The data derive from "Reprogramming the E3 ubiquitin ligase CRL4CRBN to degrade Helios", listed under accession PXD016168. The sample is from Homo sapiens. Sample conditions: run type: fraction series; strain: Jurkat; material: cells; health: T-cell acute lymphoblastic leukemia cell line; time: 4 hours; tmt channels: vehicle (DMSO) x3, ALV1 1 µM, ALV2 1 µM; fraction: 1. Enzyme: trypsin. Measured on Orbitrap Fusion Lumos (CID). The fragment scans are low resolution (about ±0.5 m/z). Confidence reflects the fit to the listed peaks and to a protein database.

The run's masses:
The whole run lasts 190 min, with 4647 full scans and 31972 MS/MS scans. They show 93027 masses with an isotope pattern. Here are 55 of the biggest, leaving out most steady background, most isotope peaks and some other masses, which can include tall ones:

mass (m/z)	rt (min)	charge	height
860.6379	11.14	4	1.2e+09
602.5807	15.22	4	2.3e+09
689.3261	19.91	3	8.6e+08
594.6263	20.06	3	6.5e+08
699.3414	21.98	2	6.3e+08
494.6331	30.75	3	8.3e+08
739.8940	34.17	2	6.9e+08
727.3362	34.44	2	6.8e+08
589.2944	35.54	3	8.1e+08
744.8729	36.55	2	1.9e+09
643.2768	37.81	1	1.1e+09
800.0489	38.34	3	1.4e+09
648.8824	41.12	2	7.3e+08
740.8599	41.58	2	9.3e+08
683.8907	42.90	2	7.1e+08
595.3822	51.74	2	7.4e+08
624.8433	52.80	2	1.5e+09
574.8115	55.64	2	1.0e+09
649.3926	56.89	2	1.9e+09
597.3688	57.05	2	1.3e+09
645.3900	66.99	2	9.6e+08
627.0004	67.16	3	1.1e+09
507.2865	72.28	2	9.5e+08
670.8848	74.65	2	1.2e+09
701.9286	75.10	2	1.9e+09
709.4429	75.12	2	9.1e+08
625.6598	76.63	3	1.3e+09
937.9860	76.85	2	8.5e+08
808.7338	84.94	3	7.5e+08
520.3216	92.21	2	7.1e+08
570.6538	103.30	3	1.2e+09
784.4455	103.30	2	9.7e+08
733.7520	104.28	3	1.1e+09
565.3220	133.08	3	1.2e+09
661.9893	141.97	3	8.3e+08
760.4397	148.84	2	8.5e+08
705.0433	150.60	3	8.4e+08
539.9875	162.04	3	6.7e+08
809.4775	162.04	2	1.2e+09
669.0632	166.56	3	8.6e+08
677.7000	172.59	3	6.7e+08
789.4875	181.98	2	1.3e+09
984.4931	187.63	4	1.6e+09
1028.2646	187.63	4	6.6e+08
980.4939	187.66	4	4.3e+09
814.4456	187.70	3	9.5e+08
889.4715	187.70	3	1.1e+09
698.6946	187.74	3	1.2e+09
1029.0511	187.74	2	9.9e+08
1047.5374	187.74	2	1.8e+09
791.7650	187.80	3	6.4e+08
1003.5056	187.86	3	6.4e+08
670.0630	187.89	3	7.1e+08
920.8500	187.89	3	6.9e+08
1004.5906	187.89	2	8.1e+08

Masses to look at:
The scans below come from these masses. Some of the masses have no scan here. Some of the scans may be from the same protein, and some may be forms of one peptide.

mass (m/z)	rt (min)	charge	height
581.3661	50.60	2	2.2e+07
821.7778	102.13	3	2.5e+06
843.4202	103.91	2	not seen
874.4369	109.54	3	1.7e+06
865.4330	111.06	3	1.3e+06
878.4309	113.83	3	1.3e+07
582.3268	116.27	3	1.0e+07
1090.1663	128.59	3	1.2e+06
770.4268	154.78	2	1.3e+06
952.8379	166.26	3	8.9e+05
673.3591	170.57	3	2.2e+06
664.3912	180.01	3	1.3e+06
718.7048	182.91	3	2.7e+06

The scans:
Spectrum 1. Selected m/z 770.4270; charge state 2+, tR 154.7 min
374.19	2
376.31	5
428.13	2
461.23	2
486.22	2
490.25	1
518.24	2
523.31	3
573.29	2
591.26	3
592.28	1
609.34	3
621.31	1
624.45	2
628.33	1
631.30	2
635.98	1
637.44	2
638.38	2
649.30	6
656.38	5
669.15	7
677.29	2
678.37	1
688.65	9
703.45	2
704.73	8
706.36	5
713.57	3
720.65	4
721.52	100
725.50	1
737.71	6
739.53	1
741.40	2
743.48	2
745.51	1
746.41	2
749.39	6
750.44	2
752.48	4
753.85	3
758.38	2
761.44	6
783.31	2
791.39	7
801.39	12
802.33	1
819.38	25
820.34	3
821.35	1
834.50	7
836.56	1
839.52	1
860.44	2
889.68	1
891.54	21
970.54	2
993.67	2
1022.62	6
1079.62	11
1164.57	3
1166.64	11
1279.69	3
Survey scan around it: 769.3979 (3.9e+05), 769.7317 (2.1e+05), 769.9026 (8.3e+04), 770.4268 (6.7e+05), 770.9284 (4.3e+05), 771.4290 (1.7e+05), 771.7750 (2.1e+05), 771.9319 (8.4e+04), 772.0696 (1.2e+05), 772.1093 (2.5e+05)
Labelled peaks: y1 376.31, y2 523.31, y4 721.52, y5 834.50, y6 891.54, y7 1022.62, y8 1079.62, y9 1166.64, y10 1279.69, y11++ 688.65, b3 374.19, b4 461.23, b5 518.24, b6 649.30, b7 706.36, b8 819.38, b11 1164.57, y4-H2O 703.45, b8-H2O 801.39, a8 791.39, p-H2O++ 761.44, b8-H2O isotope 802.33, b8 isotope 820.34
Hits:
1) YPLSGMGLPTFK[TMT6plex]	0.99

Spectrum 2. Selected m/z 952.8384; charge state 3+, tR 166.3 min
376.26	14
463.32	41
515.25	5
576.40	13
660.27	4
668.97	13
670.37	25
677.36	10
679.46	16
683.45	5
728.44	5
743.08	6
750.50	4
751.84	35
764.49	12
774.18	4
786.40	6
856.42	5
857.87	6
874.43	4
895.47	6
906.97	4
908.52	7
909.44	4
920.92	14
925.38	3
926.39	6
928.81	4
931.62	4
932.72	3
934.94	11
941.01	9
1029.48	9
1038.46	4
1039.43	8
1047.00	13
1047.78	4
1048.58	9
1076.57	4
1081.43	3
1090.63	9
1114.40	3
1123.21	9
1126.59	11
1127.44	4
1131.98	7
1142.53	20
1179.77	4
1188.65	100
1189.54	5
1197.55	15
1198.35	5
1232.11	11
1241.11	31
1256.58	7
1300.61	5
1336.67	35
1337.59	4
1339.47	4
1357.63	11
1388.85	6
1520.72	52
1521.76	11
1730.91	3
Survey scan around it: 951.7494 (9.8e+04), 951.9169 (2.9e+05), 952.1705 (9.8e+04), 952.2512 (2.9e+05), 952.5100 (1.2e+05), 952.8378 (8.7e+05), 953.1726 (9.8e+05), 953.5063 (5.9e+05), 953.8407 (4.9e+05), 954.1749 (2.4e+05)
Labelled peaks: y1 376.26, y2 463.32, y3 576.40, y4 677.36, y5 764.49, y6 895.47, y8 1039.43, y9 1126.59, y11 1336.67, y11++ 668.97, y12++ 750.50, y14++ 857.87, b5 786.40, b7 1029.48, b8 1142.53, b9 1256.58, b10 1357.63, b10++ 679.46, b11 1520.72, b13 1730.91, b17++ 1047.00, b18++ 1090.63, b20++ 1197.55, b21++ 1241.11, b11-H2O++ 751.84, b19-H2O++ 1131.98, b20-H2O++ 1188.65, b21-H2O++ 1232.11, y9 isotope 1127.44, y11 isotope 1337.59, b11 isotope 1521.76
Hits:
1) [TMT6plex]-QQATQGWINTYPLSSGMSTISK[TMT6plex]	0.99

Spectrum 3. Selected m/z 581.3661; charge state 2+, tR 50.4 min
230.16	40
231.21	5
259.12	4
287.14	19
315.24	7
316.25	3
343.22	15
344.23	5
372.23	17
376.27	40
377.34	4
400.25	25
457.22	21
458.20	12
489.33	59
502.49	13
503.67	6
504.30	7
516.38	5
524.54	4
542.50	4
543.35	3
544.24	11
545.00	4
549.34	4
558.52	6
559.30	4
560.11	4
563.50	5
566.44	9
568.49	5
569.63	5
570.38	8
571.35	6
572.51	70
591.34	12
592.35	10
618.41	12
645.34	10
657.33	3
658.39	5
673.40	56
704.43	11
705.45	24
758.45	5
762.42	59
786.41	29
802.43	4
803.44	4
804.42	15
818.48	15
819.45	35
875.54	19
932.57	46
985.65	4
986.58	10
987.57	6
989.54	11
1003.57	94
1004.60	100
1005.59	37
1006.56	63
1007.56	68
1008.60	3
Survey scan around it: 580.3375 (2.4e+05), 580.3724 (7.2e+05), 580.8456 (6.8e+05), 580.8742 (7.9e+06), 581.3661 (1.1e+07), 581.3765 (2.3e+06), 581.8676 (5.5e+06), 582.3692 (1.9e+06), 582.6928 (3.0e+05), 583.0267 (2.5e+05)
Labelled peaks: y1 376.27, y2 489.33, y3 618.41, y4 705.45, y5 762.42, y6 875.54, b1 287.14, b2 400.25, b3 457.22, b4 544.24, b5 673.40, b6 786.41, a1 259.12, a2 372.23, a4 516.38, a5 645.34, a6 758.45, p-H2O++ 572.51, y1 isotope 377.34
Hits:
1) [TMT6plex]-GLGSELK[TMT6plex]	0.99

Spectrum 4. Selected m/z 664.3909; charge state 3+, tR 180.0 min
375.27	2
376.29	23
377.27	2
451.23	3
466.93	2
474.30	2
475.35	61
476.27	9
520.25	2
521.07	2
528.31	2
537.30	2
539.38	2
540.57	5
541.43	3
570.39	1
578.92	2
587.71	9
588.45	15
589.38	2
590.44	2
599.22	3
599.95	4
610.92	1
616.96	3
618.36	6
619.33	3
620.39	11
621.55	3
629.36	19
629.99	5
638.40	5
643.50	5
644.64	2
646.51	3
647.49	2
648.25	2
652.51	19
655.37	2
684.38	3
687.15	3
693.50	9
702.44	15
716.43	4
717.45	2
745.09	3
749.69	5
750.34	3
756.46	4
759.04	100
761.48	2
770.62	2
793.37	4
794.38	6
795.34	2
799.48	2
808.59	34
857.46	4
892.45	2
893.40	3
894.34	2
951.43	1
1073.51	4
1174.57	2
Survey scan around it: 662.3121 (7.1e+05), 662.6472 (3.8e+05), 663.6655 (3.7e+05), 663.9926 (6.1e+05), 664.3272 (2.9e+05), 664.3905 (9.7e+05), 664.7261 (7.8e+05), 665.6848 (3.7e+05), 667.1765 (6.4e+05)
Labelled peaks: y1 376.29, y2 475.35, y3 588.45, y4 716.43, y9++ 618.36, b3 643.50, b4 756.46, b5 857.46, b7 1073.51, b8++ 587.71, b9++ 638.40, b10++ 702.44, b11++ 759.04, b12++ 808.59, b7-H2O++ 528.31, b9-H2O++ 629.36, b10-H2O++ 693.50, y1 isotope 377.27, y2 isotope 476.27, y3 isotope 589.38, b3 isotope 644.64, y4 isotope 717.45
Hits:
1) [TMT6plex]-WNLLTSETTQIVK[TMT6plex]	0.99

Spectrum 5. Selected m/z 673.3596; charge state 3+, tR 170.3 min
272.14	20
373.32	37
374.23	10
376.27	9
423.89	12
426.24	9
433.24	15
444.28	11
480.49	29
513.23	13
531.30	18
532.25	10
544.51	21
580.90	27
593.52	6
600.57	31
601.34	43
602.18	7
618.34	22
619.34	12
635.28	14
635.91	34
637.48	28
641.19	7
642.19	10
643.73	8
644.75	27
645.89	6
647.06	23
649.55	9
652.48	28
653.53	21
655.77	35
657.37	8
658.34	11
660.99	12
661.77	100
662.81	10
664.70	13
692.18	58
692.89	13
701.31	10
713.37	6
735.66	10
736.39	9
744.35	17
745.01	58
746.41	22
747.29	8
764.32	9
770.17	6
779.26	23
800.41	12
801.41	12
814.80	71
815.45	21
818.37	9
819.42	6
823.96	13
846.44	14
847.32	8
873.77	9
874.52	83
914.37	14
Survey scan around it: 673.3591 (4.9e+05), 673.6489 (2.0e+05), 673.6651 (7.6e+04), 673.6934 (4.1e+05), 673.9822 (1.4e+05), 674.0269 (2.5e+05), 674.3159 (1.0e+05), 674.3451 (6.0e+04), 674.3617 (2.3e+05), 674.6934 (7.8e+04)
Labelled peaks: y2 272.14, y3 373.32, y4 444.28, y5 531.30, y6 618.34, y8 818.37, b5 846.44, b8++ 600.57, b11++ 744.35, y4-H2O 426.24, y7-H2O 713.37, b10-H2O++ 692.18, y15++ or b13-H2O++ 814.80, y3 isotope 374.23, b5 isotope 847.32
Hits:
1) [TMT6plex]-C[Carbamidomethyl]PEMVLQLSLSSATPR	0.99

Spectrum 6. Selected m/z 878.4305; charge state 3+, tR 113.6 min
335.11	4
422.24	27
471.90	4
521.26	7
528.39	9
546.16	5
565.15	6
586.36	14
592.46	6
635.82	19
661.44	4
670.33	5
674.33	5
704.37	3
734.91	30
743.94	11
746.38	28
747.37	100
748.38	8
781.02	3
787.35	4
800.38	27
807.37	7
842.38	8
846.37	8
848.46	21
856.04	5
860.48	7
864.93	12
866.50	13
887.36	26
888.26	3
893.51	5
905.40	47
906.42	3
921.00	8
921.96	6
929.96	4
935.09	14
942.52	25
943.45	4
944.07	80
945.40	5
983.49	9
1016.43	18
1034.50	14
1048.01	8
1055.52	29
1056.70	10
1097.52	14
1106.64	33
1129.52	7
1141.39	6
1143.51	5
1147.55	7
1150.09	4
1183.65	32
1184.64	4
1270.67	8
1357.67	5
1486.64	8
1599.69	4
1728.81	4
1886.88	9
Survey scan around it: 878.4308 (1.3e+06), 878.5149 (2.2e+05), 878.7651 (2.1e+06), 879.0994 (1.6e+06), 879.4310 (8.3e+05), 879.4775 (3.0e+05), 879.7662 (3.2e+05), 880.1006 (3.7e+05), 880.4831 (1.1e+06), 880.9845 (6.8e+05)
Labelled peaks: y2 335.11, y3 422.24, y4 521.26, y6 747.37, y7 848.46, y8 905.40, y9 1034.50, y10 1147.55, y15++ 846.37, b3 586.36, b4 746.38, b6 942.52, b7 1055.52, b7++ 528.39, b8 1183.65, b9 1270.67, b9++ 635.82, b10 1357.67, b11 1486.64, b11++ 743.94, b12 1599.69, b12++ 800.38, b13 1728.81, b13++ 864.93, b14++ 893.51, b15 1886.88, b15++ 944.07, b18++ 1106.64, b19++ 1150.09, y9-H2O 1016.43, y10-H2O 1129.52, y14-H2O++ 781.02, b10-H2O++ 670.33, b11-H2O++ 734.91, b13-H2O++ 856.04, b15-H2O++ 935.09, b16-H2O++ 983.49, b17-H2O++ 1048.01, b18-H2O++ 1097.52, y6 isotope 748.38, y8 isotope 906.42, b6 isotope 943.45, b7 isotope 1056.70, b8 isotope 1184.64
Hits:
1) [TMT6plex]-DLQC[Carbamidomethyl]PVLQSSELEGTPEVSC[Carbamidomethyl]R	0.99

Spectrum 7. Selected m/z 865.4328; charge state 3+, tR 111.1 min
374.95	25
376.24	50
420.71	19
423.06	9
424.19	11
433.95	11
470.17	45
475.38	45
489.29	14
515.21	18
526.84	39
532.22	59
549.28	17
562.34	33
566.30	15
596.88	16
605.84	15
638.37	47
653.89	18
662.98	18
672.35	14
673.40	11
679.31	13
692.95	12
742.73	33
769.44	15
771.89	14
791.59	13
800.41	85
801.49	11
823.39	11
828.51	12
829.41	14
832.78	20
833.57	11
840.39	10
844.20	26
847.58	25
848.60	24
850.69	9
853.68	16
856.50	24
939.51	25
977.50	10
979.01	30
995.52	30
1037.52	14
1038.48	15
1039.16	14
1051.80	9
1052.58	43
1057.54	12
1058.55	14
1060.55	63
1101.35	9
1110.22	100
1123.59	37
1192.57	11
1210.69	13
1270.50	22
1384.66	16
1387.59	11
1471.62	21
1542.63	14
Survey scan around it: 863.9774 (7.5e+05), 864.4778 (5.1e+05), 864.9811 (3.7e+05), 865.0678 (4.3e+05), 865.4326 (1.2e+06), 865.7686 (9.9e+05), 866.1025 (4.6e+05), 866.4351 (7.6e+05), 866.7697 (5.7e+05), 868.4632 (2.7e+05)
Labelled peaks: y1 376.24, y2 475.38, y3 638.37, y4 769.44, y5++ 433.95, y6 995.52, y8 1270.50, y9 1384.66, y9++ 692.95, y10 1471.62, y11 1542.63, y11++ 771.89, y12++ 828.51, b5 840.39, b5++ 420.71, b6 939.51, b6++ 470.17, b7 1052.58, b7++ 526.84, b8 1123.59, b8++ 562.34, b9 1210.69, b9++ 605.84, b10++ 662.98, b11++ 742.73, b12++ 800.41, b15++ 979.01, b16++ 1060.55, b17++ 1110.22, y6-H2O 977.50, b3-H2O 549.28, b5-NH3 823.39, b9-H2O 1192.57, b9-H2O++ 596.88, b10-H2O++ 653.89, b12-H2O++ 791.59
Hits:
1) [TMT6plex]-Q[Deamidated]AHLC[Carbamidomethyl]VLASNC[Carbamidomethyl]DEPMYVK[TMT6plex]	0.85

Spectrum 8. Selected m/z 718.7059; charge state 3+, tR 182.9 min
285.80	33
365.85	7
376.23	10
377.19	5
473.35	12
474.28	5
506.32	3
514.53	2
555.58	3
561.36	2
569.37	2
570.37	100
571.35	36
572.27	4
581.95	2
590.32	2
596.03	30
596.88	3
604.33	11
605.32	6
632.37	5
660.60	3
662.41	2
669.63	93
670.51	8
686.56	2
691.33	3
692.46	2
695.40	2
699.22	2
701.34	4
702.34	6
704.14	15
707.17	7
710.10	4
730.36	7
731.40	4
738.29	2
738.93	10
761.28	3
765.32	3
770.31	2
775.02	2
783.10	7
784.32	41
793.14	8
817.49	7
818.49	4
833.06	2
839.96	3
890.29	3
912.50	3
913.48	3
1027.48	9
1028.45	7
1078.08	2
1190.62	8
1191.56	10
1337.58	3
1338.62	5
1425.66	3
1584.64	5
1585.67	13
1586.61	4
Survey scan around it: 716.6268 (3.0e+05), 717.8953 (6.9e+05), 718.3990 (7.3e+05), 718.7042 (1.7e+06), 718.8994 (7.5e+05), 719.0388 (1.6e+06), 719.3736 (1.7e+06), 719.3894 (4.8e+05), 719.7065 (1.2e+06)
Labelled peaks: y1 376.23, y2 473.35, y3 570.37, y3++ 285.80, y4 730.36, y4++ 365.85, y5 817.49, y9++ 695.40, b2 506.32, b5 765.32, b6 912.50, b7 1027.48, b8 1190.62, b8++ 596.03, b9 1337.58, b9++ 669.63, b11 1584.64, b11++ 793.14, b10-H2O++ 704.14, b11-H2O++ 784.32, y2 isotope 474.28, y3 isotope 571.35, y4 isotope 731.40, y5 isotope 818.49, b7 isotope 1028.45
Hits:
1) [TMT6plex]-IYSTAFDYFSC[Carbamidomethyl]PPK[TMT6plex]	0.99

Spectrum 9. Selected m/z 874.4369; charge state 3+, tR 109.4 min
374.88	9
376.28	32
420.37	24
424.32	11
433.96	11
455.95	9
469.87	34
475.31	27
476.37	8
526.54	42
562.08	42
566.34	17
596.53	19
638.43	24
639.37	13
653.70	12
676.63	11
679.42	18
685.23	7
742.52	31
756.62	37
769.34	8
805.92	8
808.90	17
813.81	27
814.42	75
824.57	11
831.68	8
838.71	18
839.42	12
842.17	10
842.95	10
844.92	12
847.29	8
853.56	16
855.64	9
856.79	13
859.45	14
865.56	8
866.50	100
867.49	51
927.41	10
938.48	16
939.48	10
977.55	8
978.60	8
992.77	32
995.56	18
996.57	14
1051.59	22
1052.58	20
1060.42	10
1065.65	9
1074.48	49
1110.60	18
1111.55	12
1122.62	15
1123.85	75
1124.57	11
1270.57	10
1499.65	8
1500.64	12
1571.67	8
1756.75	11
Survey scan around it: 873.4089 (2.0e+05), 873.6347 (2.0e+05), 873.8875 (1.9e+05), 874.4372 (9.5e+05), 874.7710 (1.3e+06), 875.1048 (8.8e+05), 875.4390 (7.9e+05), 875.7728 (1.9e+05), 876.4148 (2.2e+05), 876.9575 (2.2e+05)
Compared with scan 7, this peptide measures about 27.01 Da heavier. The peaks in common include that scan's b8++, y1, y2, y3, y4, y5++, y6 and y8. Shifted by that mass, divided by the ion's charge: scan 7's b10++ to 676.63, b11++ to 756.62, b12++ to 813.81, b15++ to 992.77, b16++ to 1074.48.
Labelled peaks: y1 376.28, y2 475.31, y3 638.43, y4 769.34, y5 866.50, y5++ 433.96, y6 995.56, y7 1110.60, y8 1270.57, y10 1499.65, b3 566.34, b4 679.42, b5 839.42, b5++ 420.37, b6 938.48, b6++ 469.87, b7 1051.59, b7++ 526.54, b8 1122.62, b8++ 562.08, b10++ 676.63, b11++ 756.62, b12++ 813.81, b14++ 927.41, b15++ 992.77, b16++ 1074.48, b17++ 1123.85, y6-H2O 977.55, y6-NH3 978.60, y2 isotope 476.37, y5 isotope 867.49, b6 isotope 939.48, y6 isotope 996.57, y7 isotope 1111.55
Hits:
1) [TMT6plex]-QAHLC[Carbamidomethyl]VLAS[Formyl]NC[Carbamidomethyl]DEPMYVK[TMT6plex]	0.90

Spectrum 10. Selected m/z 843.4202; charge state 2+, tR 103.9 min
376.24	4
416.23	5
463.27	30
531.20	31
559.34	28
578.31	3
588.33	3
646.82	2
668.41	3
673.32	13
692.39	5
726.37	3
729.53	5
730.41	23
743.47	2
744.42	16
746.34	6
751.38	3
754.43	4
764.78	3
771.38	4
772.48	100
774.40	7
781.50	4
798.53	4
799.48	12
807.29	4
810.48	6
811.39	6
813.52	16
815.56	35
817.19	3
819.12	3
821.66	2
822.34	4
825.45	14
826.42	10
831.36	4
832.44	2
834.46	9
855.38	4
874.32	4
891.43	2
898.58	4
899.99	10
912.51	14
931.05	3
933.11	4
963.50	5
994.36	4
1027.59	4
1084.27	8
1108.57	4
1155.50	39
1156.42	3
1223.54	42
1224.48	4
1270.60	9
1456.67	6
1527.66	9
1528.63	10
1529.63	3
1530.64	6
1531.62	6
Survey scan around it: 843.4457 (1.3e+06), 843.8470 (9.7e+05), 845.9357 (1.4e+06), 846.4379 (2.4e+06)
Labelled peaks: y1 376.24, y2 463.27, y3 578.31, y4 692.39, y5 855.38, y6 912.51, y8 1155.50, y9 1270.60, b1 416.23, b2 531.20, b3 588.33, b4 774.40, b5 831.36, b6 994.36, b7 1108.57, b8 1223.54, b5-H2O 813.52, a4 746.34, p-H2O++ 834.46, b5 isotope 832.44, y8 isotope 1156.42, b8 isotope 1224.48
Hits:
1) [TMT6plex]-WN[Deamidated]GWGYNDSK[TMT6plex]	0.99

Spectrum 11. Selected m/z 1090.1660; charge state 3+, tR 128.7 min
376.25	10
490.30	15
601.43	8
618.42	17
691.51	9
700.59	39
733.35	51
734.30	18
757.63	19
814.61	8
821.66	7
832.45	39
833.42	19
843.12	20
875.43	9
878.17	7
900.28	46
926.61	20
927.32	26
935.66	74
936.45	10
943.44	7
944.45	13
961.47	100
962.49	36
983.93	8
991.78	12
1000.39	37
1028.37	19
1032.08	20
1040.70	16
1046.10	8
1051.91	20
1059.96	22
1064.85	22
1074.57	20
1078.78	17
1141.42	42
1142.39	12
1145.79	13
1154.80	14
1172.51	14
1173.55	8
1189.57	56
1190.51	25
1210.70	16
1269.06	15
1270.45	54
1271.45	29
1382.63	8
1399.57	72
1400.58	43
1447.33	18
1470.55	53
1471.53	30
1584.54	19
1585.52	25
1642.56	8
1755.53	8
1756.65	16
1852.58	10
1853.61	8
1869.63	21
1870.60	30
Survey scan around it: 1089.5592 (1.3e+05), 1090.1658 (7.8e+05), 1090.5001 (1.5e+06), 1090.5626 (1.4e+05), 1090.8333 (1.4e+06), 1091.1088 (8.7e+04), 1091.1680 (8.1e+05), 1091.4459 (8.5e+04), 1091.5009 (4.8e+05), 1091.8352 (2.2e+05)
Labelled peaks: y1 376.25, y2 490.30, y3 618.42, y4 733.35, y5 832.45, y6 961.47, y7 1074.57, y8 1189.57, y11++ 757.63, y12++ 814.61, y13++ 843.12, y14++ 900.28, y16++ 1000.39, y17++ 1064.85, b6 1028.37, b7 1141.42, b8 1270.45, b10 1470.55, b11 1584.54, b12++ 821.66, b13 1755.53, b13++ 878.17, b14 1869.63, b15++ 983.93, b16++ 1040.70, b18++ 1154.80, y6-H2O 943.44, y6-NH3 944.45, y15-H2O++ or b14-H2O++ 926.61, y15++ or b14++ 935.66, b8-H3PO4 or y8-NH3 1172.51, b9 or y10 1399.57, b23++ or y23-NH3++ 1447.33, y4 isotope 734.30, y5 isotope 833.42, y6 isotope 962.49, b7 isotope 1142.39, y8 isotope 1190.51, b8 isotope 1271.45, b10 isotope 1471.53, b14 isotope 1870.60
Hits:
1) [TMT6plex]-EES[Phospho]EDELEEANGNNPIDIEVDQNK[TMT6plex]	0.90

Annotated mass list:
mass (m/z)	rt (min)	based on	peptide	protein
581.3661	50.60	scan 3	[TMT6plex]-GLGSELK[TMT6plex]	POMP
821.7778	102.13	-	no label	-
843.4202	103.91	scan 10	[TMT6plex]-WN[Deamidated]GWGYNDSK[TMT6plex]	AGPS
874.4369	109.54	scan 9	[TMT6plex]-QAHLC[Carbamidomethyl]VLAS[Formyl]NC[Carbamidomethyl]DEPMYVK[TMT6plex]	RPS12
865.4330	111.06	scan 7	[TMT6plex]-Q[Deamidated]AHLC[Carbamidomethyl]VLASNC[Carbamidomethyl]DEPMYVK[TMT6plex]	RPS12
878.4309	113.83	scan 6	[TMT6plex]-DLQC[Carbamidomethyl]PVLQSSELEGTPEVSC[Carbamidomethyl]R	RPP40
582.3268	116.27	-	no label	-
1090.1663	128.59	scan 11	[TMT6plex]-EES[Phospho]EDELEEANGNNPIDIEVDQNK[TMT6plex]	RCOR1
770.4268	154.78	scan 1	YPLSGMGLPTFK[TMT6plex]	AGPS
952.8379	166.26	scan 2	[TMT6plex]-QQATQGWINTYPLSSGMSTISK[TMT6plex]	PI4KA
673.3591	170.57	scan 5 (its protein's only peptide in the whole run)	[TMT6plex]-C[Carbamidomethyl]PEMVLQLSLSSATPR	SLFN5 (rests on one peptide)
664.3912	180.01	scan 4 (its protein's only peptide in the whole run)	[TMT6plex]-WNLLTSETTQIVK[TMT6plex]	IFT80 (rests on one peptide)
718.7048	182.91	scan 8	[TMT6plex]-IYSTAFDYFSC[Carbamidomethyl]PPK[TMT6plex]	PI4KA (or a close relative)

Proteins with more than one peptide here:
- Scans 1 and 10: 2 peptides of Alkyldihydroxyacetonephosphate synthase, peroxisomal (AGPS, O00116). These scans cover residues 93-102 and 118-129 of its 658 residues.
- Scans 2 and 8: 2 peptides of Phosphatidylinositol 4-kinase alpha (PI4KA, P42356). These scans cover residues 1378-1391 and 1446-1467 of its 2102 residues. 1 of the peptides could also come from a close relative.